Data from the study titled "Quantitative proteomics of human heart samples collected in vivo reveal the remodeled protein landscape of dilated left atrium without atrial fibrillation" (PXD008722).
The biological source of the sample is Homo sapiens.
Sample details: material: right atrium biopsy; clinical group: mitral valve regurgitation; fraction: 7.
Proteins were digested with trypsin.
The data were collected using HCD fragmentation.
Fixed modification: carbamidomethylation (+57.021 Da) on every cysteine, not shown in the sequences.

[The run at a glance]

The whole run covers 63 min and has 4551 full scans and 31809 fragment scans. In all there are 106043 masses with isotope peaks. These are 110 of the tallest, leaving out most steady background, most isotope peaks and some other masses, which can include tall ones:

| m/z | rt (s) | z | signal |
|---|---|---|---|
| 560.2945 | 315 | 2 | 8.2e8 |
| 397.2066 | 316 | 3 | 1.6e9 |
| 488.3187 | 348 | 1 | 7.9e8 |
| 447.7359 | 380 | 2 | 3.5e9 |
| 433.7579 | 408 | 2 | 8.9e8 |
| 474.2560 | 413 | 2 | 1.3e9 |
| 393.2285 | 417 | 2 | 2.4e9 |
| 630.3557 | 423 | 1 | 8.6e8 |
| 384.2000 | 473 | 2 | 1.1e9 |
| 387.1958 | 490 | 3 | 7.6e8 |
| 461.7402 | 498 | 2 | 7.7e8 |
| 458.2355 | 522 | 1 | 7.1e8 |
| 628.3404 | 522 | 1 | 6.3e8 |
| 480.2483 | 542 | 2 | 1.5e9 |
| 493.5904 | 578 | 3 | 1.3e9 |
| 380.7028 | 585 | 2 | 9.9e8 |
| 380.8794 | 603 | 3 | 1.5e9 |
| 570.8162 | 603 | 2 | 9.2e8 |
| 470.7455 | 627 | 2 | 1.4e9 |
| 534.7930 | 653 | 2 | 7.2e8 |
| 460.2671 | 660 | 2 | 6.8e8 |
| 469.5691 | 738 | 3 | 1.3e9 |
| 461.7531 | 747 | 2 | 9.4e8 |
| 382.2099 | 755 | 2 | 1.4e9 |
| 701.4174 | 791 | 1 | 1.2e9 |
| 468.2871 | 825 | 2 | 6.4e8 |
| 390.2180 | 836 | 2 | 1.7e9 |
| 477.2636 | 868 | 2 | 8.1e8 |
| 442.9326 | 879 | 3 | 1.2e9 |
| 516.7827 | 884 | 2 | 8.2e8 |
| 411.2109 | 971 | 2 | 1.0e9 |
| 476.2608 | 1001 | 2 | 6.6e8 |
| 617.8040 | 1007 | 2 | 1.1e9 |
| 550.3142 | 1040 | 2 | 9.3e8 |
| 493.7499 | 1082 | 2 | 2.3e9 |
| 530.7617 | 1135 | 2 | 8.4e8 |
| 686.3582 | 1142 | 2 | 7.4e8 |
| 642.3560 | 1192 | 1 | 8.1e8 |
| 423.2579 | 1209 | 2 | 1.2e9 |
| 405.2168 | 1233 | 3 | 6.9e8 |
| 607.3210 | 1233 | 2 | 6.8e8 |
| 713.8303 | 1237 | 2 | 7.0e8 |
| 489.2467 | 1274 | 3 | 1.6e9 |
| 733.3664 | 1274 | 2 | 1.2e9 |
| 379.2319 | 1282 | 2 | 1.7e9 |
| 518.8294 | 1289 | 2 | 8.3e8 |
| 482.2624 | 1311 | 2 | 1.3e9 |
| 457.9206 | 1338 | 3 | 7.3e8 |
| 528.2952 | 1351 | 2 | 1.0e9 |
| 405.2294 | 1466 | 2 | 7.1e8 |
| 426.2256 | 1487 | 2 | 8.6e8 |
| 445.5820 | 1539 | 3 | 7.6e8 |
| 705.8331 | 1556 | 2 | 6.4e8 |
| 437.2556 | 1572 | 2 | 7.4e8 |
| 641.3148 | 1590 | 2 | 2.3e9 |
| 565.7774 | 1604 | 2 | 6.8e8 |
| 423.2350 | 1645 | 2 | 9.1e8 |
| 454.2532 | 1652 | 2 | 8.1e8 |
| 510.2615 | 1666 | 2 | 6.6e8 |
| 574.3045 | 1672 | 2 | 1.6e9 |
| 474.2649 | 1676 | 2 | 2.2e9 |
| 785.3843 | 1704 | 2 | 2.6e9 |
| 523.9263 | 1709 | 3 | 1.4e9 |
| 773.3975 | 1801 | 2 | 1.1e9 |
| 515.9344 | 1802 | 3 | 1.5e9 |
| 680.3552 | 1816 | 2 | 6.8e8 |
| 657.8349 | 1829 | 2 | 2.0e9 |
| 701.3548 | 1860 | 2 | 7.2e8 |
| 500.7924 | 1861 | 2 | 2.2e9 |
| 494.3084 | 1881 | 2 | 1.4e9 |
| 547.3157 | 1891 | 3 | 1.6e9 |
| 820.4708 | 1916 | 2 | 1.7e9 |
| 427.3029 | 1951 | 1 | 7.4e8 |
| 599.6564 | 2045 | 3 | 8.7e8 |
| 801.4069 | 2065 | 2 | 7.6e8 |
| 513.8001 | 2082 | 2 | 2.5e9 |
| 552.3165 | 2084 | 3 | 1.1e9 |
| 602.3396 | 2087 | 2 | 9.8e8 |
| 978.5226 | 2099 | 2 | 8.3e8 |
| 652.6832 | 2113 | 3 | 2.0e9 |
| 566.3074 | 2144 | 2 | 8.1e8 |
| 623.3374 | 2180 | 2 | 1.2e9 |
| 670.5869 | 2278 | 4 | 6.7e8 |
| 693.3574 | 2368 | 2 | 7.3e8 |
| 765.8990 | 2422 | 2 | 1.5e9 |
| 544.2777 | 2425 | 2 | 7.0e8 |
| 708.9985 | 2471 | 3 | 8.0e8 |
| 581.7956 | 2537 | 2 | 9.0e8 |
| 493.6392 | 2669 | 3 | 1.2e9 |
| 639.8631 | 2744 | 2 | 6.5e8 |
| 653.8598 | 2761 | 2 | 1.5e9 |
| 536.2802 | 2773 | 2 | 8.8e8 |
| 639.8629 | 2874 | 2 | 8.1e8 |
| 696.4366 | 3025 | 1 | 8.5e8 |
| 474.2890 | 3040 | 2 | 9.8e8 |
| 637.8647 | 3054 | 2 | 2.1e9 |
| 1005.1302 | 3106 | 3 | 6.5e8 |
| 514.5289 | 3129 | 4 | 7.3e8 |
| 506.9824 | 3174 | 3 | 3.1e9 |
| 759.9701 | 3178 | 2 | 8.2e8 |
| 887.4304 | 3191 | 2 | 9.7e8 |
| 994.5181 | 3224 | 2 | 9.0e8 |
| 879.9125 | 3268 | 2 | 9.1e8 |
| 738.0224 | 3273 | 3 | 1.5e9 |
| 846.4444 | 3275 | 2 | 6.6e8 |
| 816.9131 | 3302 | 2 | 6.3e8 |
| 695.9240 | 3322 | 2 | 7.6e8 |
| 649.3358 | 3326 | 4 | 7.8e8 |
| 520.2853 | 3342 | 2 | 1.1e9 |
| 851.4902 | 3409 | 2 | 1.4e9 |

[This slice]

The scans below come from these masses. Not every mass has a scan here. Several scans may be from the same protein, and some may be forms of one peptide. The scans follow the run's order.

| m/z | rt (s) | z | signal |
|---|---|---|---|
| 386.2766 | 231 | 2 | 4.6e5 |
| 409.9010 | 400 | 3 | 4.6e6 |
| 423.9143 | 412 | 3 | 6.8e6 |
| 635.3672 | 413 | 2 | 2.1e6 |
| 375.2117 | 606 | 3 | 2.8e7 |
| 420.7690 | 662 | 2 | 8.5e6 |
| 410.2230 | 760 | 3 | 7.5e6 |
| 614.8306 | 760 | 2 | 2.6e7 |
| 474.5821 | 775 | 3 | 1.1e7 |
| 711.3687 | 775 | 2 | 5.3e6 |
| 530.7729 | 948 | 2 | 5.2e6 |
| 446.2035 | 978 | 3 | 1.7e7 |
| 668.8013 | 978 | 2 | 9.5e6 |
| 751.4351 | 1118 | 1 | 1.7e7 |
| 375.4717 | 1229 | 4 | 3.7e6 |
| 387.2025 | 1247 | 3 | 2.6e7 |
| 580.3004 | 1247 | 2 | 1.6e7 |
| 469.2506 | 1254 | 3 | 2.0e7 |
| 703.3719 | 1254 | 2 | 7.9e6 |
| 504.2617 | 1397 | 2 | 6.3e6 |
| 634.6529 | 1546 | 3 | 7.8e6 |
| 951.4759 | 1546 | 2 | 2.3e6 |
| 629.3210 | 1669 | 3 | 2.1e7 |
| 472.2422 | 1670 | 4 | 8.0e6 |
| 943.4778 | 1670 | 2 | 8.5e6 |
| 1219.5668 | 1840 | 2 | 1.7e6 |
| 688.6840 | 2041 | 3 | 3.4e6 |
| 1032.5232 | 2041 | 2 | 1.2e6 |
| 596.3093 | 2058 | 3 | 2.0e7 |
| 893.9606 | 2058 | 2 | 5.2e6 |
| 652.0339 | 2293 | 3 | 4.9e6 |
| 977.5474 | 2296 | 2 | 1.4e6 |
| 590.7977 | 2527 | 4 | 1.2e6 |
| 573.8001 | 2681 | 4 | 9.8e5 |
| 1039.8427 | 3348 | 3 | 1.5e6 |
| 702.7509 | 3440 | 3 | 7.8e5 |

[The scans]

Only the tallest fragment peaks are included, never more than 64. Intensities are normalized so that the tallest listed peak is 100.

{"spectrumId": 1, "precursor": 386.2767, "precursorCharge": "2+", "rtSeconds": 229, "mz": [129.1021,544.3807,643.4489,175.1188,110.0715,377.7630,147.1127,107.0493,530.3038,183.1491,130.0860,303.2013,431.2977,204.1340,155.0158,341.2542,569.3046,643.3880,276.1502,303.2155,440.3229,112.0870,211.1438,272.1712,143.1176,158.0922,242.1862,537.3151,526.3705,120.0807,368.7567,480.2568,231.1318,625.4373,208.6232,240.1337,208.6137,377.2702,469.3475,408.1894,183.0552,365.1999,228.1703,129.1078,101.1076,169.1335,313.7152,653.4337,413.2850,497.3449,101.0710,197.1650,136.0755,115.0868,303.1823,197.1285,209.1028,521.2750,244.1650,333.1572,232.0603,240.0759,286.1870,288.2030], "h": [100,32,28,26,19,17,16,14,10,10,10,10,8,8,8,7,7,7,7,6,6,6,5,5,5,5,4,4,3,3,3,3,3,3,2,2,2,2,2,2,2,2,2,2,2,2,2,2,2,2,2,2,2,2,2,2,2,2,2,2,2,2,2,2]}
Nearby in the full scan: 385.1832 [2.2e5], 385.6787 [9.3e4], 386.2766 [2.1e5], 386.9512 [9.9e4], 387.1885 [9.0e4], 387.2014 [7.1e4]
Matched peaks: y1-H2O at 129.10, y5 at 544.38, y6 at 643.45, prec-NH3²⁺ at 377.76, y1 at 147.11, y1-NH3 at 130.09, y3 at 303.20, y4 at 431.30, y2 at 204.13, b3 at 341.25, VIKV internal at 440.32, b2-NH3 at 211.14, b6 at 625.44, prec-H2O²⁺ at 377.27, b4 at 469.35, b2 at 228.17, a1 at 101.11, y6-NH3²⁺ at 313.72, y4-H2O at 413.29
Candidates, best first:
1. KVIKVGK (90%)
2. VKLKVGK (5%)
Different peptides fit this precursor.

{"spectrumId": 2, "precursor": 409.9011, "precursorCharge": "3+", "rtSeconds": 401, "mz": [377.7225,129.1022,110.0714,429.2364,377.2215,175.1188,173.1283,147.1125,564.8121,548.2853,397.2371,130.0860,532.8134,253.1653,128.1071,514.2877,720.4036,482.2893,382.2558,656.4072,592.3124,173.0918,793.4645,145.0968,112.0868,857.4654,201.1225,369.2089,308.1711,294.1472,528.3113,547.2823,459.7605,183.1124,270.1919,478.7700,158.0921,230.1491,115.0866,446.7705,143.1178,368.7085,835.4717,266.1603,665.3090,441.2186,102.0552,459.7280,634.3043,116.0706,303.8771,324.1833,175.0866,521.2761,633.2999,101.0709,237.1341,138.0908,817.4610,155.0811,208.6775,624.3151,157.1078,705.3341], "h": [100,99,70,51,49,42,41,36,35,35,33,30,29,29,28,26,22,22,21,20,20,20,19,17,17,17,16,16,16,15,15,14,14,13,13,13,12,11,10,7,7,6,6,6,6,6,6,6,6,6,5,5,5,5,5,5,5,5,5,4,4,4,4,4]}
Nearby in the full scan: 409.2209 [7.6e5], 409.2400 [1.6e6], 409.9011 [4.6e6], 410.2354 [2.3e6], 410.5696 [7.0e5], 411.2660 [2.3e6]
Matched peaks: y1-H2O at 129.10, immonium H at 110.07, y7²⁺ at 429.24, a2 at 173.13, y1 at 147.11, y10²⁺ at 564.81, y7-CH4SO²⁺ at 397.24, y1-NH3 at 130.09, y10-CH4SO²⁺ at 532.81, y9²⁺ at 514.29, y6 at 720.40, y9-CH4SO²⁺ at 482.29, y6-CH4SO at 656.41, y5 at 592.31, y7-CH4SO at 793.46, y7 at 857.47, b2 at 201.12, AVH internal at 308.17, y2 at 294.15, y5-CH4SO at 528.31, b2-H2O at 183.11, y8²⁺ at 478.77, y2-CH4SO at 230.15, y8-CH4SO²⁺ at 446.77, y4 at 521.28
Candidates, best first:
1. VTAVHKANIM[Oxidation]K (99%)

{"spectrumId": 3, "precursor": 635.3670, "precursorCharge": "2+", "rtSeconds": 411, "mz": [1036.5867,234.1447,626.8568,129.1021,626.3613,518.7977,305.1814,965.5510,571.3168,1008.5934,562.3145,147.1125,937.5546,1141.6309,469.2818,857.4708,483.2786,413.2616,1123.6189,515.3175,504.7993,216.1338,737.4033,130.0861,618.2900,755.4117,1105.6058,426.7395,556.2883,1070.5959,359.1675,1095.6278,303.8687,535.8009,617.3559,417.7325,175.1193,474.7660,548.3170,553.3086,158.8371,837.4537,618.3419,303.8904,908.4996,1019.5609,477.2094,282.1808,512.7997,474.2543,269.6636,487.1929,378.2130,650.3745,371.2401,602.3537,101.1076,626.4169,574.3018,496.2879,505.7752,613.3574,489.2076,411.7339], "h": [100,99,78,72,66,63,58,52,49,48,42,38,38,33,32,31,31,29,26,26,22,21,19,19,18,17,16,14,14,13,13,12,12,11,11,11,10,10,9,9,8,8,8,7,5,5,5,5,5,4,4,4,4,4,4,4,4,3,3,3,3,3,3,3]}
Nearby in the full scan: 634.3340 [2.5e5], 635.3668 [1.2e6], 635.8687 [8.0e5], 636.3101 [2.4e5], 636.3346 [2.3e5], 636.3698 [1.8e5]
Matched peaks: b11 at 1036.59, y2 at 234.14, prec-NH3²⁺ at 626.86, y1-H2O at 129.10, prec-H2O²⁺ at 626.36, b11²⁺ at 518.80, y3 at 305.18, b10 at 965.55, y12²⁺ at 571.32, a11 at 1008.59, b12²⁺ at 562.31, y1 at 147.11, a10 at 937.55, y12 at 1141.63, y9 at 857.47, b10²⁺ at 483.28, b4 at 413.26, b12 at 1123.62, y5 at 515.32, y2-H2O at 216.13, b8-H2O at 737.40, y1-NH3 at 130.09, b8 at 755.41, b12-H2O at 1105.61, b9²⁺ at 426.74, y11 at 1070.60, a12 at 1095.63, y11²⁺ at 535.80, b9-H2O²⁺ at 417.73, b10-NH3²⁺ at 474.77, b12-H2O²⁺ at 553.31, b11-NH3 at 1019.56, PLA internal at 282.18, b8²⁺ at 378.21, b7-H2O at 650.37, y6 at 602.35, a1 at 101.11
Candidates, best first:
1. KAGRPGTSPLASK (99%)

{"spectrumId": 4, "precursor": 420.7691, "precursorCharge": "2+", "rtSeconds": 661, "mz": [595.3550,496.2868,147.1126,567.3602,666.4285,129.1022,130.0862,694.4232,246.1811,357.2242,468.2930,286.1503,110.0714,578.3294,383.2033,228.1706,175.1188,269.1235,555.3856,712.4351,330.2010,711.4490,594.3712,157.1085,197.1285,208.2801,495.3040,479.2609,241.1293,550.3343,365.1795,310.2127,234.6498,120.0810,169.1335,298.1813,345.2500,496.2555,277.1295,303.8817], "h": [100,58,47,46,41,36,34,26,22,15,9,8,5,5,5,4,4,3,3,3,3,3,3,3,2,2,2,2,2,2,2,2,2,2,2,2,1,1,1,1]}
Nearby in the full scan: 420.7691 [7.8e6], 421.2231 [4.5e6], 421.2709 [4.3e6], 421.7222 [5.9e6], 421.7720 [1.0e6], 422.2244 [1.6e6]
Matched peaks: b5 at 595.36, b4 at 496.29, y1 at 147.11, a5 at 567.36, a6 at 666.43, y1-H2O at 129.10, y1-NH3 at 130.09, b6 at 694.42, y2 at 246.18, a4 at 468.29, b2 at 286.15, b5-NH3 at 578.33, b3 at 383.20, y2-H2O at 228.17, b2-NH3 at 269.12, y5 at 555.39, b4-NH3 at 479.26, PLV internal at 310.21, b5²⁺ at 298.18, y3 at 345.25
Candidates, best first:
1. REPLVVK (99%)

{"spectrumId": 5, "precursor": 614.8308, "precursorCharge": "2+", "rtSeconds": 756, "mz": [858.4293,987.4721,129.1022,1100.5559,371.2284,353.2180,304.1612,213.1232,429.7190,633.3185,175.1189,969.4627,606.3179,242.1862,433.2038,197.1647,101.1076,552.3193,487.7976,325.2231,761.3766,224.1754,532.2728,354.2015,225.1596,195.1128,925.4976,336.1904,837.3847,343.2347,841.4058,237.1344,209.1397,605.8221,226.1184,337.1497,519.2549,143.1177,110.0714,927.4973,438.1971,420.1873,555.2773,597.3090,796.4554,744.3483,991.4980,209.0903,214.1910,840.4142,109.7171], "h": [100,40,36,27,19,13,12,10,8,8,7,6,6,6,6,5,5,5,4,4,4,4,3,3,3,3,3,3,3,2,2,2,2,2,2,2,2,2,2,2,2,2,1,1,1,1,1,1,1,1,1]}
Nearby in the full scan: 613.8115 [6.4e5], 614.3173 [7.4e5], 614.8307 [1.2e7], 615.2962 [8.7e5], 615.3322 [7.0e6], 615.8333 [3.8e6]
Matched peaks: y7 at 858.43, y8 at 987.47, y9 at 1100.56, b3 at 371.23, b3-H2O at 353.22, y2 at 304.16, y7²⁺ at 429.72, y5 at 633.32, y1 at 175.12, y8-H2O at 969.46, prec-NH3²⁺ at 606.32, b2 at 242.19, y3 at 433.20, a1 at 101.11, y6 at 761.38, b2-H2O at 224.18, y4 at 532.27, b3-NH3 at 354.20, b2-NH3 at 225.16, b8 at 925.50, a3 at 343.23, y7-NH3 at 841.41, prec-H2O²⁺ at 605.82, PQ internal at 226.12, b9-NH3²⁺ at 519.25, PQTVE internal at 555.28, b7 at 796.46, y6-NH3 at 744.35, a2 at 214.19, y7-H2O at 840.41
Candidates, best first:
1. KLEPQTVEER (99%)

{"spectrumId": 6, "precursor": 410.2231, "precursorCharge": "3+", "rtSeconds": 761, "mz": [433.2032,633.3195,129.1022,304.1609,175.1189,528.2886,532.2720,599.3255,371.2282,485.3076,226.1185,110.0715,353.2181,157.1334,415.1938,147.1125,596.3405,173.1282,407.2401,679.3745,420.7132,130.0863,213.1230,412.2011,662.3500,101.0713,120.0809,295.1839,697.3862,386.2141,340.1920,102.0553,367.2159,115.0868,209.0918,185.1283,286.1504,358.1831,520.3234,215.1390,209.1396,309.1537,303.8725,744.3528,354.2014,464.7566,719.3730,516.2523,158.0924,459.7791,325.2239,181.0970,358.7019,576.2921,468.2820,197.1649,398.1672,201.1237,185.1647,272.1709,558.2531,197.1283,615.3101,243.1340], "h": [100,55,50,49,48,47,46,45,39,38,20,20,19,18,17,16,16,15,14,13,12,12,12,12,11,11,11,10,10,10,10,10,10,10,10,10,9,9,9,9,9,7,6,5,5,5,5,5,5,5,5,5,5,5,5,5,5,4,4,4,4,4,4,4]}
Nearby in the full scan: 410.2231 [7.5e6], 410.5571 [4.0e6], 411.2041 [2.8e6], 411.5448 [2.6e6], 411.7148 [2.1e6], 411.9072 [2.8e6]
The same neutral mass as scan 5, at another charge and at about the same time. Shared peaks include that scan's b3, y1, y2, y3, y4 and y5.
Matched peaks: y3 at 433.20, y5 at 633.32, y2 at 304.16, y1 at 175.12, y4 at 532.27, b3 at 371.23, PQ internal at 226.12, b3-H2O at 353.22, y3-H2O at 415.19, b5 at 596.34, TV-CO internal at 173.13, b6-H2O at 679.37, y7-H2O²⁺ at 420.71, immonium Q at 101.07, b6 at 697.39, b6-H2O²⁺ at 340.19, immonium E at 102.06, y2-H2O at 286.15, LE-CO internal at 215.14, y6-NH3 at 744.35, b3-NH3 at 354.20, y1-NH3 at 158.09, b4 at 468.28, TV internal at 201.12, y5-H2O at 615.31, LE internal at 243.13
Candidates, best first:
1. KLEPQTVEER (99%)

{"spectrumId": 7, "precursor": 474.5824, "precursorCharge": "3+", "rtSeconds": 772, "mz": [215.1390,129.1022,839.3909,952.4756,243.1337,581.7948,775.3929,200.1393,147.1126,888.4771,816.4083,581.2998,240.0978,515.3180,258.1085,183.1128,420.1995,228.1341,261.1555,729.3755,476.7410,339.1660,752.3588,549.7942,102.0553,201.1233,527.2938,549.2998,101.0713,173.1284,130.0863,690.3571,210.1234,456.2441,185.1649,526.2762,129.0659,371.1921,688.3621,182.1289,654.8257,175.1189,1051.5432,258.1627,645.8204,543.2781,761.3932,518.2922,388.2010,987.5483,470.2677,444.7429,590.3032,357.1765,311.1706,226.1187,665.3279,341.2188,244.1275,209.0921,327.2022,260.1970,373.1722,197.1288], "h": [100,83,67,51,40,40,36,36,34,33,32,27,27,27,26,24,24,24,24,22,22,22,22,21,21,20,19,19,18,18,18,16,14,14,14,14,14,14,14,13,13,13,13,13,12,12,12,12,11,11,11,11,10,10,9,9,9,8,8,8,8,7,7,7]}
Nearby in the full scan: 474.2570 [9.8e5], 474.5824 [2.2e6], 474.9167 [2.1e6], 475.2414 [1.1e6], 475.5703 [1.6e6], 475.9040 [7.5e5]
Matched peaks: a2 at 215.14, y1-H2O at 129.10, y7 at 839.39, y8 at 952.48, b2 at 243.13, y10-NH3²⁺ at 581.79, y7-CH4SO at 775.39, QV-CO internal at 200.14, y1 at 147.11, y8-CH4SO at 888.48, b10²⁺ at 581.30, EQ-H2O internal at 240.10, EQ internal at 258.11, LS-H2O internal at 183.11, y7²⁺ at 420.20, QV internal at 228.13, y2 at 261.16, y8²⁺ at 476.74, EQV-H2O internal at 339.17, y6 at 752.36, immonium E at 102.06, LS internal at 201.12, immonium Q at 101.07, LS-CO internal at 173.13, y1-NH3 at 130.09, y9²⁺ at 526.28, b3 at 371.19, y6-CH4SO at 688.36, y11²⁺ at 654.83, y9 at 1051.54, y11-H2O²⁺ at 645.82, y4 at 518.29, y7-CH4SO²⁺ at 388.20, y9-CH4SO at 987.55, y8-CH4SO²⁺ at 444.74, y10²⁺ at 590.30, EQV internal at 357.18, y5 at 665.33, QVL internal at 341.22, y2-NH3 at 244.13, y3-NH3 at 373.17
Candidates, best first:
1. LEQVLSSM[Oxidation]KENK (99%)

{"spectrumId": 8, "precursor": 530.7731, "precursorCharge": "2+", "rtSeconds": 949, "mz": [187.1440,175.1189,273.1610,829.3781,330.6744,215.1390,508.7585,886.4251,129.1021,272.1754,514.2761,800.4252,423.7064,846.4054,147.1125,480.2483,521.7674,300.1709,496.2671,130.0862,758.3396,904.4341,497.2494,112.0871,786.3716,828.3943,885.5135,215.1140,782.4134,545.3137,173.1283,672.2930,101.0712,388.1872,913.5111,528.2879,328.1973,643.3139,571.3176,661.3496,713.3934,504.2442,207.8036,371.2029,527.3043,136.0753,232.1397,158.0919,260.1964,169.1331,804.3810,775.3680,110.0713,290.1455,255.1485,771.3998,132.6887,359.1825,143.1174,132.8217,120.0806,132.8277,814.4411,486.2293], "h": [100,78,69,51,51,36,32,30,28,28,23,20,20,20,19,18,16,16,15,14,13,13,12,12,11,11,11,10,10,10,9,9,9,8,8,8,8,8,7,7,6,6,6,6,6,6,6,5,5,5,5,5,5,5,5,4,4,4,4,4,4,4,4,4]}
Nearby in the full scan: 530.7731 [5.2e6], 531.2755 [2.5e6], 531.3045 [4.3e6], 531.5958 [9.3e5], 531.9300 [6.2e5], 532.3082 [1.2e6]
Matched peaks: a2 at 187.14, y1 at 175.12, y4²⁺ at 273.16, y7-NH3 at 829.38, y5²⁺ at 330.67, b2 at 215.14, b8 at 886.43, y7²⁺ at 423.71, y7 at 846.41, y8²⁺ at 480.25, prec-H2O²⁺ at 521.77, y6-NH3 at 758.34, immonium R-NH3 at 112.09, y7-H2O at 828.39, y4 at 545.31, y6²⁺ at 388.19, y4-NH3 at 528.29, y5-NH3 at 643.31, DVR internal at 371.20, y4-H2O at 527.30, y1-NH3 at 158.09, y6 at 775.37, y2 at 290.15, b7 at 771.40, DDVR internal at 486.23
Candidates, best first:
1. TLADDVRDR (99%)

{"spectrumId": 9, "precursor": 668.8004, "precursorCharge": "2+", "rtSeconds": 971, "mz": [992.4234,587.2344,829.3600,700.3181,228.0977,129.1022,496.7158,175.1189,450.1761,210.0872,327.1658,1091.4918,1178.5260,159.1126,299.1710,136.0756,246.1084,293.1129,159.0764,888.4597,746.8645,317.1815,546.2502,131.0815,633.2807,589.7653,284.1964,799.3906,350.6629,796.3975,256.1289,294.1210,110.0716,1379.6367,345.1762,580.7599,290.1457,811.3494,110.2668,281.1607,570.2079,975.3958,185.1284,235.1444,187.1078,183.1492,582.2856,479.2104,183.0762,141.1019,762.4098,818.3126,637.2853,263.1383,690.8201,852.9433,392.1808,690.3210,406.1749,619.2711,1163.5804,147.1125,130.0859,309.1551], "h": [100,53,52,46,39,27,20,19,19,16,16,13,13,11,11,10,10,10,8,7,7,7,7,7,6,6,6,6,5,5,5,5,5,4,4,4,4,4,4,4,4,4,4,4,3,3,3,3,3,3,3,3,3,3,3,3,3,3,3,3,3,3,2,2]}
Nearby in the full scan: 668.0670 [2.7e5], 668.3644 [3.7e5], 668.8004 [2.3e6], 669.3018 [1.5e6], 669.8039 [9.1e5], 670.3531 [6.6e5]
Matched peaks: y7 at 992.42, y4 at 587.23, y6 at 829.36, y5 at 700.32, b3-H2O at 228.10, y7²⁺ at 496.72, y1 at 175.12, y3 at 450.18, b4-H2O at 327.17, y8 at 1091.49, y9 at 1178.53, SV-CO internal at 159.11, immonium Y at 136.08, b3 at 246.11, YE internal at 293.11, b2 at 159.08, a4 at 317.18, y8²⁺ at 546.25, a2 at 131.08, y10²⁺ at 633.28, y9²⁺ at 589.77, y5²⁺ at 350.66, immonium H at 110.07, b4 at 345.18, y9-H2O²⁺ at 580.76, y2 at 290.15, y6-H2O at 811.35, y4-NH3 at 570.21, y7-NH3 at 975.40, VY-CO internal at 235.14, SV internal at 187.11, SVYE internal at 479.21, b6 at 637.29, VY internal at 263.14, VYE internal at 392.18, y6-H2O²⁺ at 406.17, b6-H2O at 619.27
Candidates, best first:
1. ASSVYEIHCDR (99%)

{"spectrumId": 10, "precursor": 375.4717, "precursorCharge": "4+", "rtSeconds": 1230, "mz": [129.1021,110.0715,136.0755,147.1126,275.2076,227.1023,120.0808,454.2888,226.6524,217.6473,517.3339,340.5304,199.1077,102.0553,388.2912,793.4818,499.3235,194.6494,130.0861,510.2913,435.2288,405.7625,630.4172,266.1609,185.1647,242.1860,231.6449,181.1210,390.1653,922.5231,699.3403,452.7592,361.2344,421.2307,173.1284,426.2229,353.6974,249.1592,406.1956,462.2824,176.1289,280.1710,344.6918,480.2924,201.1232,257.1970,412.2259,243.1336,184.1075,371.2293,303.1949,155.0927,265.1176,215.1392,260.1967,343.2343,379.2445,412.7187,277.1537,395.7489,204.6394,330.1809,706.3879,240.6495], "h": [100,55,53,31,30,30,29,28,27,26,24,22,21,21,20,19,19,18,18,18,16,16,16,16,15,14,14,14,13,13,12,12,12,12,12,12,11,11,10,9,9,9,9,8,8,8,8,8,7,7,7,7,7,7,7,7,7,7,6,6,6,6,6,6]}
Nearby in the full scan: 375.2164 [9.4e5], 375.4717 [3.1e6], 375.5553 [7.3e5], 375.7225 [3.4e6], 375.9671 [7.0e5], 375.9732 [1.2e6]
Matched peaks: y1-H2O at 129.10, immonium H at 110.07, immonium Y at 136.08, y1 at 147.11, y2 at 275.21, PE internal at 227.10, y4 at 517.33, y8³⁺ at 340.53, TP internal at 199.11, immonium E at 102.06, y3 at 388.29, y6 at 793.48, y4-H2O at 499.32, y3²⁺ at 194.65, y1-NH3 at 130.09, y8²⁺ at 510.29, b7²⁺ at 435.23, y5 at 630.42, b2 at 266.16, KL internal at 242.19, b4-H2O²⁺ at 231.64, b3-H2O²⁺ at 181.12, PEY internal at 390.17, y7 at 922.52, y7-H2O²⁺ at 452.76, b3-H2O at 361.23, b7-H2O²⁺ at 426.22, b6²⁺ at 353.70, YL-CO internal at 249.16, EYL internal at 406.20, b4-H2O at 462.28, b5-H2O²⁺ at 280.17, b6-H2O²⁺ at 344.69, b4 at 480.29, y2-H2O at 257.20, LE internal at 243.13, ELK internal at 371.23, LT internal at 215.14, KLT internal at 343.23, b3 at 379.24, YL internal at 277.15, b6 at 706.39, b4²⁺ at 240.65
Candidates, best first:
1. HKLTPEYLELKK (99%)

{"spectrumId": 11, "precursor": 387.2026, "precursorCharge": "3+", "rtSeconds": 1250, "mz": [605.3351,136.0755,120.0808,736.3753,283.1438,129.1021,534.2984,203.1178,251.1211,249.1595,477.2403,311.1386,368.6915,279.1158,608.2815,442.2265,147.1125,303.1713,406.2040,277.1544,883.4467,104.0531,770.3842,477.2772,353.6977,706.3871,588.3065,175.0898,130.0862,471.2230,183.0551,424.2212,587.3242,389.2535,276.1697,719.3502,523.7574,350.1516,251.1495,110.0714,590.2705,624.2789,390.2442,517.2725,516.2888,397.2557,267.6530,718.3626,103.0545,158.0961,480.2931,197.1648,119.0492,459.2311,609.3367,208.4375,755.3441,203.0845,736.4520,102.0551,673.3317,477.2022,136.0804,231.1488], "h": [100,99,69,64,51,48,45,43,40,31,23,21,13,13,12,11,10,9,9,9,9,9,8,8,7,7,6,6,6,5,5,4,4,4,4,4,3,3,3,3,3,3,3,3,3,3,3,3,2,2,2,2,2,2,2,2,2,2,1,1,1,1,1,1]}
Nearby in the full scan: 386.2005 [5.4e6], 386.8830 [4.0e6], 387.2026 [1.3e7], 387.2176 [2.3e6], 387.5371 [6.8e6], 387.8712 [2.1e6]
Matched peaks: y6 at 605.34, immonium Y at 136.08, immonium F at 120.08, y7 at 736.38, YF-CO internal at 283.14, y1-H2O at 129.10, y5 at 534.30, FM-CO internal at 251.12, a2 at 249.16, YF internal at 311.14, y7²⁺ at 368.69, FM internal at 279.12, y8²⁺ at 442.23, y1 at 147.11, y6²⁺ at 303.17, b2 at 277.15, y8 at 883.45, immonium M at 104.05, y4 at 477.28, y6-NH3 at 588.31, MA-CO internal at 175.09, y1-NH3 at 130.09, b3 at 424.22, y6-H2O at 587.32, y7-NH3 at 719.35, y9²⁺ at 523.76, FMA internal at 350.15, y3 at 390.24, y5-NH3 at 517.27, y5-H2O at 516.29, y5²⁺ at 267.65, y7-H2O at 718.36, MA internal at 203.08
Candidates, best first:
1. IYFMAGSSRK (99%)

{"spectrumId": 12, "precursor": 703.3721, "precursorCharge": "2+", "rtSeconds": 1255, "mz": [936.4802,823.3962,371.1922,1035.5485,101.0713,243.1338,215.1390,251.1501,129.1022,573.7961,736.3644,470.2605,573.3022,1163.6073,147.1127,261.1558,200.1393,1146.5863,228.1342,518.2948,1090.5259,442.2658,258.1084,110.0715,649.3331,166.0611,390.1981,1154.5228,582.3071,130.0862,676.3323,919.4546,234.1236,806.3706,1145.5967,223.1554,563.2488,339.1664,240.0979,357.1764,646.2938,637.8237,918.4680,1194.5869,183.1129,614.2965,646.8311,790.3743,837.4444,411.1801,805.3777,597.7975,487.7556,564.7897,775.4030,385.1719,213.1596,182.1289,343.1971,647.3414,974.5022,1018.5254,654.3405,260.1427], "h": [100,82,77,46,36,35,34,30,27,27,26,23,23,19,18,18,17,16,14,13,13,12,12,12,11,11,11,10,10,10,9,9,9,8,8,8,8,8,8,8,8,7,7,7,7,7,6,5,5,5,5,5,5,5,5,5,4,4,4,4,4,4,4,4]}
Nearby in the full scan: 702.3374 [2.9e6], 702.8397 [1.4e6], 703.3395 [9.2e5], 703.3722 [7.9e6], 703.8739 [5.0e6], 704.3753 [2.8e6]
Against scan 7, the neutral mass is about 16.00 Da lighter. Shared peaks include scan 7's b2, b3, y1, y2 and y4. Shifted by that mass, divided by the ion's charge: scan 7's b10²⁺ to 573.30, y5 to 649.33, y6 to 736.36, y7 to 823.40, y8 to 936.48.
Matched peaks: y8 at 936.48, y7 at 823.40, b3 at 371.19, y9 at 1035.55, immonium Q at 101.07, b2 at 243.13, a2 at 215.14, y1-H2O at 129.10, y10-NH3²⁺ at 573.80, y6 at 736.36, b4 at 470.26, b10²⁺ at 573.30, y10 at 1163.61, y1 at 147.11, y2 at 261.16, QV-CO internal at 200.14, y10-NH3 at 1146.59, QV internal at 228.13, y4 at 518.29, a4 at 442.27, EQ internal at 258.11, y5 at 649.33, y3 at 390.20, y10²⁺ at 582.31, y1-NH3 at 130.09, y8-NH3 at 919.45, y7-NH3 at 806.37, b10 at 1145.60, EQV-H2O internal at 339.17, EQ-H2O internal at 240.10, EQV internal at 357.18, y11-H2O²⁺ at 637.82, y8-H2O at 918.47, y11²⁺ at 646.83, VL internal at 213.16, a3 at 343.20, y9-NH3 at 1018.53, MK internal at 260.14
Candidates, best first:
1. LEQVLSSMKENK (99%)

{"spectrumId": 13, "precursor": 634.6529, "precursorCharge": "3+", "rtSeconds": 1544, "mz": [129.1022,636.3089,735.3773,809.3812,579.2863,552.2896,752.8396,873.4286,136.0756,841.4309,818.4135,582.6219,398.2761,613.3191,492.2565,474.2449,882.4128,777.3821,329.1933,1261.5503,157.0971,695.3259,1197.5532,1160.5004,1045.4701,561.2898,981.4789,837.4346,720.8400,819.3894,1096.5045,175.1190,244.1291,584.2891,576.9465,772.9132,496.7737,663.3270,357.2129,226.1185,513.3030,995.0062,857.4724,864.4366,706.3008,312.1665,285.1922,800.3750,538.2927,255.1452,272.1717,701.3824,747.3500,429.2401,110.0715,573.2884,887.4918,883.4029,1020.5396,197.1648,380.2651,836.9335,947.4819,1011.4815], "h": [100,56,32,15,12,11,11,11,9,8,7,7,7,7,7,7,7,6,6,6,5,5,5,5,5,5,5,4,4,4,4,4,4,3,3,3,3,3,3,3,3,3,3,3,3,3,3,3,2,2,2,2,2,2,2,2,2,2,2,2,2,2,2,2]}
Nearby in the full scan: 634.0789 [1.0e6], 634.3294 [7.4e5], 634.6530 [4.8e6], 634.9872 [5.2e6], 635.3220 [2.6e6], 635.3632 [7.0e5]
Matched peaks: a2 at 129.10, y6 at 636.31, y7 at 735.38, y14²⁺ at 809.38, y5 at 579.29, y13²⁺ at 752.84, y15²⁺ at 873.43, immonium Y at 136.08, y15-CH4SO²⁺ at 841.43, y8-CH4SO at 818.41, y15³⁺ at 582.62, b4 at 398.28, prec-CH4SO³⁺ at 613.32, y4 at 492.26, y4-H2O at 474.24, y8 at 882.41, y14-CH4SO²⁺ at 777.38, y3 at 329.19, y11 at 1261.55, b2 at 157.10, y12²⁺ at 695.33, y11-CH4SO at 1197.55, y10 at 1160.50, y9 at 1045.47, y9-CH4SO at 981.48, y13-CH4SO²⁺ at 720.84, y10-CH4SO at 1096.50, y1 at 175.12, DK internal at 244.13, b10²⁺ at 584.29, y12-CH4SO²⁺ at 663.33, KID internal at 357.21, b5 at 513.30, b8 at 857.47, y3-NH3 at 312.17, b3 at 285.19, y14-H2O²⁺ at 800.38, y2-NH3 at 255.15, y2 at 272.17, b8²⁺ at 429.24, b9 at 1020.54, b4-H2O at 380.27
Candidates, best first:
1. GVKIDKTDYM[Oxidation]VGSYGPR (99%)

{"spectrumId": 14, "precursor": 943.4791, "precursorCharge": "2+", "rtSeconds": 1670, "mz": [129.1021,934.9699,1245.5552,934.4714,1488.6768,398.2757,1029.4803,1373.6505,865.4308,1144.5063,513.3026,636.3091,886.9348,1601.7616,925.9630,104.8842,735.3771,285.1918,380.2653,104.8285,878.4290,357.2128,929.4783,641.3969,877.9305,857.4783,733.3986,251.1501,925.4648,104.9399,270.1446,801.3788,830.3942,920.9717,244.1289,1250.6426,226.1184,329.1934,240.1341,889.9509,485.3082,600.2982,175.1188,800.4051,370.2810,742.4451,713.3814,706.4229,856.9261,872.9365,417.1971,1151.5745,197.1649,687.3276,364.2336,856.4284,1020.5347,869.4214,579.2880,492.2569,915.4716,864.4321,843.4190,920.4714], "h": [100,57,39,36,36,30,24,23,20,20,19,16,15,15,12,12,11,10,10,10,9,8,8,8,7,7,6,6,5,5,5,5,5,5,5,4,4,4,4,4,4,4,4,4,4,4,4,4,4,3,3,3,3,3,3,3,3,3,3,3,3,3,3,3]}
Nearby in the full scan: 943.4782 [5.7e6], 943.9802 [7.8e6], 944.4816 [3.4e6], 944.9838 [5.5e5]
Compared with scan 13, this peptide measures about 15.99 Da lighter. Shared peaks include that scan's b8, b9, y1, y3, y4, y5, y6 and y7. Shifted by that mass, divided by the ion's charge: that scan's y9 to 1029.48, y10 to 1144.51, y11 to 1245.56, y12²⁺ to 687.33, y14²⁺ to 801.38.
Matched peaks: a2 at 129.10, prec-NH3²⁺ at 934.97, y11 at 1245.56, prec-H2O²⁺ at 934.47, y13 at 1488.68, b4 at 398.28, y9 at 1029.48, y12 at 1373.65, y15²⁺ at 865.43, y10 at 1144.51, b5 at 513.30, y6 at 636.31, y14 at 1601.76, y7 at 735.38, b3 at 285.19, b4-H2O at 380.27, KID internal at 357.21, b6 at 641.40, b8 at 857.48, y14²⁺ at 801.38, DK internal at 244.13, b11 at 1250.64, y3 at 329.19, a5 at 485.31, y1 at 175.12, a4 at 370.28, b7 at 742.45, y15-NH3²⁺ at 856.93, b10 at 1151.57, y12²⁺ at 687.33, b16²⁺ at 856.43, b9 at 1020.53, y5 at 579.29, y4 at 492.26
Candidates, best first:
1. GVKIDKTDYMVGSYGPR (99%)

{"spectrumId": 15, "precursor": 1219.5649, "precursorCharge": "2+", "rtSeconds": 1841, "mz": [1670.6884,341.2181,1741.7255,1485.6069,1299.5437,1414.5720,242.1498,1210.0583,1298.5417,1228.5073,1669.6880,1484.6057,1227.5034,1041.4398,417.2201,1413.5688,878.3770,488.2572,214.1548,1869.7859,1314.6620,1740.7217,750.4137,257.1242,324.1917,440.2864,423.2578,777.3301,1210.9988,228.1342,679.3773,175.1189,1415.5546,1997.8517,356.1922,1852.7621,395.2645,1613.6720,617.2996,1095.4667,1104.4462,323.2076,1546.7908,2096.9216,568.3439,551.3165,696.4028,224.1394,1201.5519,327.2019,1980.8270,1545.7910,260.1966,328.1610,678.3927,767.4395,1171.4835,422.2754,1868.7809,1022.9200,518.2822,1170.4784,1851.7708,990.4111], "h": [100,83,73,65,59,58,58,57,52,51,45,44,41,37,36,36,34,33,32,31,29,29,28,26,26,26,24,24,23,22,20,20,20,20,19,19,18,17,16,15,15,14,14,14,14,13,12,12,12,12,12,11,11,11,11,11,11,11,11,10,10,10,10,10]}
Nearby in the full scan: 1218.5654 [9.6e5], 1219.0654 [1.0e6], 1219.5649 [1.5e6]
Matched peaks: y16 isotope at 1670.69, b3 at 341.22, y17 isotope at 1741.73, y14 isotope at 1485.61, y12 isotope at 1299.54, y13 isotope at 1414.57, b2 at 242.15, prec-NH3²⁺ at 1210.06, y12 at 1298.54, y11 isotope at 1228.51, y16 at 1669.69, y14 at 1484.61, y11 at 1227.50, y9 at 1041.44, y4 at 417.22, y13 at 1413.57, y8 at 878.38, y5 at 488.26, a2 at 214.15, y18 isotope at 1869.79, y17 at 1740.72, b7-NH3 at 750.41, QQ internal at 257.12, b3-NH3 at 324.19, b4 at 440.29, b4-NH3 at 423.26, y7 at 777.33, VQ internal at 228.13, b6-NH3 at 679.38, y1 at 175.12, VQQ internal at 356.19, y18-NH3 isotope at 1852.76, y6 at 617.30, b3-H2O at 323.21, b5 at 568.34, b5-NH3 at 551.32, b6 at 696.40, b2-H2O at 224.14, VVQ internal at 327.20, QQA internal at 328.16, b6-H2O at 678.39, b7 at 767.44, y10 isotope at 1171.48, b4-H2O at 422.28, y18 at 1868.78, y10 at 1170.48, y18-NH3 at 1851.77, y19-NH3²⁺ at 990.41
Candidates, best first:
1. QLVVQQAGQADAGEYTCEAGGQR as its M+2 isotope (98%)

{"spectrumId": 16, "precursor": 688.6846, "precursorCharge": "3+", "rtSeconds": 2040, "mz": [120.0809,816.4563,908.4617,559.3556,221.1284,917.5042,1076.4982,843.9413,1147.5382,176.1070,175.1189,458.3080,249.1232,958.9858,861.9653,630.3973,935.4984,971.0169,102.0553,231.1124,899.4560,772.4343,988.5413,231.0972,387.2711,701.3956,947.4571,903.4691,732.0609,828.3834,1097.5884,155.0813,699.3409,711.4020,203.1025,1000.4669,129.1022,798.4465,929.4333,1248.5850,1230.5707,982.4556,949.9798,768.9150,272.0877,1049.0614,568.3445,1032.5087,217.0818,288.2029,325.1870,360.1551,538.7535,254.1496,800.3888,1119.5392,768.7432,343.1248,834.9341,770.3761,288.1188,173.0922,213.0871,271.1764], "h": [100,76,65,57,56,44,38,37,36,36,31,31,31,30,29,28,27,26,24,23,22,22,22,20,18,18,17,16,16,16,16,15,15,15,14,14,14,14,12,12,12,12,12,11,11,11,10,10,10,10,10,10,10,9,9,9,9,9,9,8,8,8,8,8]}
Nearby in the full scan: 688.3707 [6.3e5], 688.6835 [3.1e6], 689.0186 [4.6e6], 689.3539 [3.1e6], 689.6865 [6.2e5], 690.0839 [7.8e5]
Matched peaks: immonium F at 120.08, y8 at 816.46, y17²⁺ at 908.46, y5 at 559.36, a2 at 221.13, y9 at 917.50, b9 at 1076.50, y16²⁺ at 843.94, b10 at 1147.54, y1 at 175.12, y4 at 458.31, b2 at 249.12, y18²⁺ at 958.99, y6 at 630.40, immonium E at 102.06, b2-H2O at 231.11, y17-H2O²⁺ at 899.46, y10 at 988.54, TE internal at 231.10, y3 at 387.27, b8 at 947.46, AT-H2O internal at 155.08, TE-CO internal at 203.10, y8-H2O at 798.45, b11 at 1248.59, b11-H2O at 1230.57, y18-H2O²⁺ at 949.98, y2 at 288.20, b3-H2O at 360.16, b9²⁺ at 538.75, a10 at 1119.54, y16-H2O²⁺ at 834.93, TEG internal at 288.12, AT internal at 173.09, TE-H2O internal at 213.09, y2-NH3 at 271.18
Candidates, best first:
1. FTEGLRNEEATEGATAVLR (99%)
Probably co-isolated: SEEEMAAEAAALR, charge 2, m/z 689.32; its peaks: b2 at 217.08, y7 at 701.40, y8 at 772.43, y9 at 903.47, y10 at 1032.51

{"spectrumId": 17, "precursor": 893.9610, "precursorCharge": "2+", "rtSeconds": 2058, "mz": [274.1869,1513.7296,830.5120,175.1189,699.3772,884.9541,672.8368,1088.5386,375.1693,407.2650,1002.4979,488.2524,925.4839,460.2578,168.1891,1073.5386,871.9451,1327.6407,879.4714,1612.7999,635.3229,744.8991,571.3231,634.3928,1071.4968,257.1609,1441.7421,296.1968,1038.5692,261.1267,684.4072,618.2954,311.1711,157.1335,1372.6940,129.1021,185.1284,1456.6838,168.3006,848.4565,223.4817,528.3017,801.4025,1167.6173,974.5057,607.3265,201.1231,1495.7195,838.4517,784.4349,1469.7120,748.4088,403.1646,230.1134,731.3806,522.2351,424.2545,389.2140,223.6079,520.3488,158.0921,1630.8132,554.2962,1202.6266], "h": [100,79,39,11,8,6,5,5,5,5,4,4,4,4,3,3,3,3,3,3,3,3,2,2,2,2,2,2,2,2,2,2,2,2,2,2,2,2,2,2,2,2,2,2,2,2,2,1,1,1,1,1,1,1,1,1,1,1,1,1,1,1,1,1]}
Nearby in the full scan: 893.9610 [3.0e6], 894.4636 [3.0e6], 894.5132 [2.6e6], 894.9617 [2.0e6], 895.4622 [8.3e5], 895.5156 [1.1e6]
Matched peaks: y2 at 274.19, b13 at 1513.73, y1 at 175.12, y6 at 699.38, prec-H2O²⁺ at 884.95, y11²⁺ at 672.84, b9 at 1088.54, y8-NH3 at 925.48, y11-NH3 at 1327.64, b14 at 1612.80, y2-NH3 at 257.16, b3-H2O at 296.20, y9-NH3 at 1038.57, PNV internal at 311.17, y12-NH3 at 1456.68, y9²⁺ at 528.30, y10-NH3 at 1167.62, b2 at 201.12, b13-H2O at 1495.72, y7-NH3 at 838.45, LEC internal at 403.16, y3 at 389.21, y1-NH3 at 158.09
Candidates, best first:
1. VTLECELSRPNVDVR (99%)

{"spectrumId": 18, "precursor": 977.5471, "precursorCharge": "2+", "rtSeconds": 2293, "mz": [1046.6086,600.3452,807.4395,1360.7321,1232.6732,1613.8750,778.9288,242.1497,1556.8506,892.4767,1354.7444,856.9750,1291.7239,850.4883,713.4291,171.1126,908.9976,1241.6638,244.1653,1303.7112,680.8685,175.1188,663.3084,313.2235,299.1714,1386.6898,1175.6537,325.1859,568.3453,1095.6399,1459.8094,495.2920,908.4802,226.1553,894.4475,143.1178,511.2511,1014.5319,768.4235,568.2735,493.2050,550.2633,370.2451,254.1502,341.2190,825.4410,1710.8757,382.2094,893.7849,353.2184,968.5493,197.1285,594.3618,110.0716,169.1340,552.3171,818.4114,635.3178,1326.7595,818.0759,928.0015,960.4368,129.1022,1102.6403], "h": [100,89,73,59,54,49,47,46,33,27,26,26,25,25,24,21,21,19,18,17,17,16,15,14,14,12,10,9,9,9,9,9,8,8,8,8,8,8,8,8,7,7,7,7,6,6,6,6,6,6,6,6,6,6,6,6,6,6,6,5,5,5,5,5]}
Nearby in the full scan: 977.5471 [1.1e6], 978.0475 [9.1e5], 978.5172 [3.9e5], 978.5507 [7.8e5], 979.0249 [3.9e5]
Matched peaks: y9 at 1046.61, y5 at 600.35, y16²⁺ at 807.44, y13 at 1360.73, y11 at 1232.67, y16 at 1613.88, y15²⁺ at 778.93, b3 at 242.15, y15 at 1556.85, b15 at 1354.74, y17²⁺ at 856.98, y7 at 850.49, y6 at 713.43, b2 at 171.11, b14 at 1241.66, y12 at 1303.71, y13²⁺ at 680.87, y1 at 175.12, a4 at 313.22, AAVG internal at 299.17, y10 at 1175.65, AVGP internal at 325.19, y14 at 1459.81, b6 at 495.29, b11 at 908.48, a2 at 143.12, PVGAGE internal at 511.25, VGP internal at 254.15, b4 at 341.22, PVGAG internal at 382.21, VGPV internal at 353.22, prec-H2O²⁺ at 968.55, PV internal at 197.13, b7 at 594.36, immonium H at 110.07, PV-CO internal at 169.13, a15 at 1326.76
Candidates, best first:
1. VAAVGPVGAGEPVHLPQTVR (99%)
Probably co-isolated: VAPEEHPTLLTEAPLNPK, charge 2, m/z 978.52; its peaks: y2 at 244.17, y5 at 568.35, b6 at 663.31, y7 at 768.42, y10 at 1095.64

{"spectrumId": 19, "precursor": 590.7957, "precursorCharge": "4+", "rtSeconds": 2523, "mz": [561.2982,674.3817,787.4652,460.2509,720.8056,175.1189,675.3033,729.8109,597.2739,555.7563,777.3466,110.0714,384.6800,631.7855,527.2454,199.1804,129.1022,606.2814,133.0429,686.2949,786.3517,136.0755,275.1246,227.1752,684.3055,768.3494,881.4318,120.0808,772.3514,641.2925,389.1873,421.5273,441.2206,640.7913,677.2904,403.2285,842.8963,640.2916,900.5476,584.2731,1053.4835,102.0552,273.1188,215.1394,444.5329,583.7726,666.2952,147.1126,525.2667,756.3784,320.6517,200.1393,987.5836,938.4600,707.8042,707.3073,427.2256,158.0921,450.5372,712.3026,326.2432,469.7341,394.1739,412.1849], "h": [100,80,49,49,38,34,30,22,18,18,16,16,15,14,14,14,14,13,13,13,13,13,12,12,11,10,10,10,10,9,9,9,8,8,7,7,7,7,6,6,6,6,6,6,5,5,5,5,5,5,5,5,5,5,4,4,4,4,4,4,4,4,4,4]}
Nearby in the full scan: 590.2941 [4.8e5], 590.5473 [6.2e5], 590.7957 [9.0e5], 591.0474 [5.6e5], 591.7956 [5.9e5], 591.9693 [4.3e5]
Matched peaks: y5 at 561.30, y6 at 674.38, y7 at 787.47, y4 at 460.25, b13-H2O²⁺ at 720.81, y1 at 175.12, b13²⁺ at 729.81, b11-H2O²⁺ at 597.27, b10²⁺ at 555.76, b14-H2O²⁺ at 777.35, immonium H at 110.07, b6²⁺ at 384.68, b9²⁺ at 527.25, LL-CO internal at 199.18, b11²⁺ at 606.28, immonium C(cam) at 133.04, b12²⁺ at 686.29, b14²⁺ at 786.35, b2 at 275.12, LL internal at 227.18, b6 at 768.35, b7 at 881.43, b5 isotope at 641.29, b7²⁺ at 441.22, b12-H2O²⁺ at 677.29, y3 at 403.23, b15²⁺ at 842.90, b5 at 640.29, y8 at 900.55, b9 at 1053.48, y2-NH3 at 273.12, IT internal at 215.14, b4 at 525.27, b5²⁺ at 320.65, y9 at 987.58, b8 at 938.46, y1-NH3 at 158.09, b8²⁺ at 469.73, b3-H2O at 394.17, b3 at 412.18
Candidates, best first:
1. HHHIDQLGDGTCSLLITGLDR as its M+2 isotope (99%)

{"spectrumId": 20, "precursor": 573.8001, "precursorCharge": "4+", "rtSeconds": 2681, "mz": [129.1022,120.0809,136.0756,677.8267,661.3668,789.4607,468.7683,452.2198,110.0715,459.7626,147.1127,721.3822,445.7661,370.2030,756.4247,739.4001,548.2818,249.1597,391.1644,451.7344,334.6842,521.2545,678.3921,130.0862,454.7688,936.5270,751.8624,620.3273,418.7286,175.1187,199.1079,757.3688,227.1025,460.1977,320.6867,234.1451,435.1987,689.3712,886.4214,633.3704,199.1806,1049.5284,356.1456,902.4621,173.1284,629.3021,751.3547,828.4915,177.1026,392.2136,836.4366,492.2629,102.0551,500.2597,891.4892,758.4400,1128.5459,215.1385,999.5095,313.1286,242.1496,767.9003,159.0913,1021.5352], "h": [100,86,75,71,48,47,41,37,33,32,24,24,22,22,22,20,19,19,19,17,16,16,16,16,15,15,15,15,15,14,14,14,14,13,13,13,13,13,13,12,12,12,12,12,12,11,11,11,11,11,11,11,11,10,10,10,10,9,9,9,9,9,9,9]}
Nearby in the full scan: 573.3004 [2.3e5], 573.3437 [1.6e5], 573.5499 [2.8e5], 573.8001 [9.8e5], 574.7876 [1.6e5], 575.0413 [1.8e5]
Matched peaks: y1-H2O at 129.10, immonium F at 120.08, immonium Y at 136.08, y12²⁺ at 677.83, b5 at 661.37, b6 at 789.46, b7²⁺ at 468.77, y12³⁺ at 452.22, immonium H at 110.07, b7-H2O²⁺ at 459.76, y1 at 147.11, b4 at 548.28, y5 at 521.25, y1-NH3 at 130.09, b7 at 936.53, y13²⁺ isotope at 751.86, y6 at 620.33, PE-CO internal at 199.11, PE internal at 227.10, y2 at 234.15, b3 at 435.20, y8 at 886.42, a5 at 633.37, PEE internal at 356.15, y11²⁺ at 629.30, y13²⁺ at 751.35, y4 at 392.21, immonium E at 102.06, y9²⁺ at 500.26, y10 at 1128.55, y9 at 999.51
Candidates, best first:
1. YRDILKFPEELEHVESASK as its M+2 isotope (99%)

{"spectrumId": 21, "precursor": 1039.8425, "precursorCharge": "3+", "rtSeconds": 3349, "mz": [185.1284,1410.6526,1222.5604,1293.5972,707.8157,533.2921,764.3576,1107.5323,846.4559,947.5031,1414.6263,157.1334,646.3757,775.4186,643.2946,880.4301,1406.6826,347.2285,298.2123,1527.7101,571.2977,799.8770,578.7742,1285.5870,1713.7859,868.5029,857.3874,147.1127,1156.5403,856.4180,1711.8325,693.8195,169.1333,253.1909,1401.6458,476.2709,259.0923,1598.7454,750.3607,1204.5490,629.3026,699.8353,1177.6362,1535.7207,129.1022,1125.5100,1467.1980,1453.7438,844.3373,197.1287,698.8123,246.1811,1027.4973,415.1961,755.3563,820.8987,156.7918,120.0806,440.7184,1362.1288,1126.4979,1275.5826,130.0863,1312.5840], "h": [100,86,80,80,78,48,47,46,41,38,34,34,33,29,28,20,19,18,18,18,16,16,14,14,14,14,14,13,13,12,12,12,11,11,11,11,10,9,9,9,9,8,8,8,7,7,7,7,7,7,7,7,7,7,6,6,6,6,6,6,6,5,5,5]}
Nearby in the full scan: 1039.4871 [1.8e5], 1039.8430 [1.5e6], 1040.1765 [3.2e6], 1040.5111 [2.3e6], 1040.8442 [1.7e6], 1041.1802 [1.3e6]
Matched peaks: b2 at 185.13, y24²⁺ at 1410.65, y11 at 1222.56, y12 at 1293.60, y5 at 533.29, y10 at 1107.53, y8 at 846.46, y9 at 947.50, a2 at 157.13, y6 at 646.38, y7 at 775.42, y13 at 1406.68, y3 at 347.23, b3 at 298.21, PVW[Dioxidation]R internal at 571.30, b7 at 868.50, y1 at 147.11, b14²⁺ at 856.42, b14 at 1711.83, PV-CO internal at 169.13, y24-H2O²⁺ at 1401.65, y4 at 476.27, EE internal at 259.09, y11-H2O at 1204.55, b10 at 1177.64, y14 at 1535.72, y1-H2O at 129.10, y20²⁺ at 1125.51, y25²⁺ at 1467.20, b12 at 1453.74, PV internal at 197.13, y2 at 246.18, PVW[Dioxidation] internal at 415.20, immonium F at 120.08, y23²⁺ at 1362.13, y12-H2O at 1275.58, y1-NH3 at 130.09, y22²⁺ at 1312.58
Candidates, best first:
1. LALPVW[Dioxidation]RPPDFEEELADCTAELGETVK (85%)

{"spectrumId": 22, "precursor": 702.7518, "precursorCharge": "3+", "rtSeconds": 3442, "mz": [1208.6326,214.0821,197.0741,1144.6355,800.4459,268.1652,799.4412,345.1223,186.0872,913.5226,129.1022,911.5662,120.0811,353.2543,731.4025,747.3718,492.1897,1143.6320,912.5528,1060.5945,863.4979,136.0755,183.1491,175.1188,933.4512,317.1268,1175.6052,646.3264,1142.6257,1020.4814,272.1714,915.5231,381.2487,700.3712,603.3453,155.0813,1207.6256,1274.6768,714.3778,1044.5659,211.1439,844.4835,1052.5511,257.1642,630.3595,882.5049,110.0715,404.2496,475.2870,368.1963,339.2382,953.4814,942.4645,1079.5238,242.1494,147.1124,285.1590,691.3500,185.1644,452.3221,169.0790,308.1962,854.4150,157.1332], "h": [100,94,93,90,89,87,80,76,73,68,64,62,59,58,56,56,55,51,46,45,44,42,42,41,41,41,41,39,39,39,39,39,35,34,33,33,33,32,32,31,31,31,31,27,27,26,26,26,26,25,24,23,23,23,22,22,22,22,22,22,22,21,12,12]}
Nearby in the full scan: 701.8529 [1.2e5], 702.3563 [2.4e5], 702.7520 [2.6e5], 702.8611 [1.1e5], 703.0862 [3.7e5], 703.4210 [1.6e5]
Matched peaks: b3 at 268.17, y1-H2O at 129.10, a4 at 353.25, y7 at 731.40, y16²⁺ at 863.50, a2 at 183.15, y11 at 1175.61, y9 at 915.52, b4 at 381.25, y6 at 603.35, y12 at 1274.68, y7-NH3 at 714.38, y10 at 1044.57, b2 at 211.14, y8 at 844.48, y4 at 404.25, y5 at 475.29, PIK internal at 339.24, y1 at 147.11, IPIK internal at 452.32
Candidates, best first:
1. LPGIPIKIVMEAIQQASVAK (99%)

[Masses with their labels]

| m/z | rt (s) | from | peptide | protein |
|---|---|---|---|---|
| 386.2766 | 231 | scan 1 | KVIKVGK | IDH3B |
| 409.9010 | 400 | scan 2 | VTAVHKANIM[Oxidation]K | IDH3B (or a close relative) |
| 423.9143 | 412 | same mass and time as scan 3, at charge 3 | KAGRPGTSPLASK | OBSCN |
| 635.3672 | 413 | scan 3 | KAGRPGTSPLASK | OBSCN |
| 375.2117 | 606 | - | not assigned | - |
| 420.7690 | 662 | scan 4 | REPLVVK | OBSCN (or a close relative) |
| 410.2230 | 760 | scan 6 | KLEPQTVEER | OBSCN |
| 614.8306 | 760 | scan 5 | KLEPQTVEER | OBSCN |
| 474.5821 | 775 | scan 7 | LEQVLSSM[Oxidation]KENK | IDH3B |
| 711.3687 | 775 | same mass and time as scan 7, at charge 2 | LEQVLSSM[Oxidation]KENK | IDH3B |
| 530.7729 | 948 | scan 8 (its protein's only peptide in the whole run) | TLADDVRDR | DIAPH2 (rests on one peptide) |
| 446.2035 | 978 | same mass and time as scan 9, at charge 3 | ASSVYEIHCDR | OBSCN |
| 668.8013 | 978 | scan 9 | ASSVYEIHCDR | OBSCN |
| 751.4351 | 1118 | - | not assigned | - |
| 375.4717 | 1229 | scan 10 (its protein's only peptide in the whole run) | HKLTPEYLELKK | ERLIN1 (rests on one peptide) |
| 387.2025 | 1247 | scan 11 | IYFMAGSSRK | HSP90B1 |
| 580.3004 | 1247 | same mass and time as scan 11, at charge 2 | IYFMAGSSRK | HSP90B1 |
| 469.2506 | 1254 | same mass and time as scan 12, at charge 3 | LEQVLSSMKENK | IDH3B |
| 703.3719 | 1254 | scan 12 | LEQVLSSMKENK | IDH3B |
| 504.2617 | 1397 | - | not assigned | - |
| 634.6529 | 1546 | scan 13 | GVKIDKTDYM[Oxidation]VGSYGPR | ARHGDIA |
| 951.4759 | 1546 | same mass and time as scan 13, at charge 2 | GVKIDKTDYM[Oxidation]VGSYGPR | ARHGDIA |
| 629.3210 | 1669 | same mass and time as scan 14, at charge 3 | GVKIDKTDYMVGSYGPR | ARHGDIA |
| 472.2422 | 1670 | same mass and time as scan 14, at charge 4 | GVKIDKTDYMVGSYGPR | ARHGDIA |
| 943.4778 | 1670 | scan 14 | GVKIDKTDYMVGSYGPR | ARHGDIA |
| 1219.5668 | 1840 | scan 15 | QLVVQQAGQADAGEYTCEAGGQR as its M+2 isotope | OBSCN |
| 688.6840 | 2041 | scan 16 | FTEGLRNEEATEGATAVLR | OBSCN |
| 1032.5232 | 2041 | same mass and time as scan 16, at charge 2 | FTEGLRNEEATEGATAVLR | OBSCN |
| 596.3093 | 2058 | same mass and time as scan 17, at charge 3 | VTLECELSRPNVDVR | OBSCN |
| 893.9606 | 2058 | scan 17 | VTLECELSRPNVDVR | OBSCN |
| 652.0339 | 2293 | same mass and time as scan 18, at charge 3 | VAAVGPVGAGEPVHLPQTVR | OBSCN |
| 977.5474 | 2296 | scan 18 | VAAVGPVGAGEPVHLPQTVR | OBSCN |
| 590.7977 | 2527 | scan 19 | HHHIDQLGDGTCSLLITGLDR as its M+2 isotope | OBSCN |
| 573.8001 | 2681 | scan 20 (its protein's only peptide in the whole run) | YRDILKFPEELEHVESASK as its M+2 isotope | DIAPH2 (rests on one peptide) |
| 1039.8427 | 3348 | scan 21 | LALPVW[Dioxidation]RPPDFEEELADCTAELGETVK | OBSCN |
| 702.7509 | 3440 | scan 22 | LPGIPIKIVMEAIQQASVAK | PNPT1 |

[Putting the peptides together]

- Scans 1, 2, 7 and 12: 3 peptides of Isocitrate dehydrogenase [NAD] subunit beta, mitochondrial (IDH3B, O43837). These scans cover residues 97-108, 213-223 and 351-357 of its 385 residues. 1 of the peptides could also come from a close relative.
- Scans 3, 4, 5, 6, 9, 15, 16, 17, 18, 19 and 21: 10 peptides of Obscurin (OBSCN, Q5VST9). These scans cover residues 653-663, 1314-1336, 1725-1731, 1993-2002, 2183-2197, 3628-3646, 4596-4615, 4822-4834, 4943-4963 and 6006-6032 of its 7968 residues. 1 of the peptides could also come from a close relative.
- Scans 8 and 20: 2 peptides of Protein diaphanous homolog 2 (DIAPH2, O60879). These scans cover residues 50-58 and 888-906 of its 1101 residues.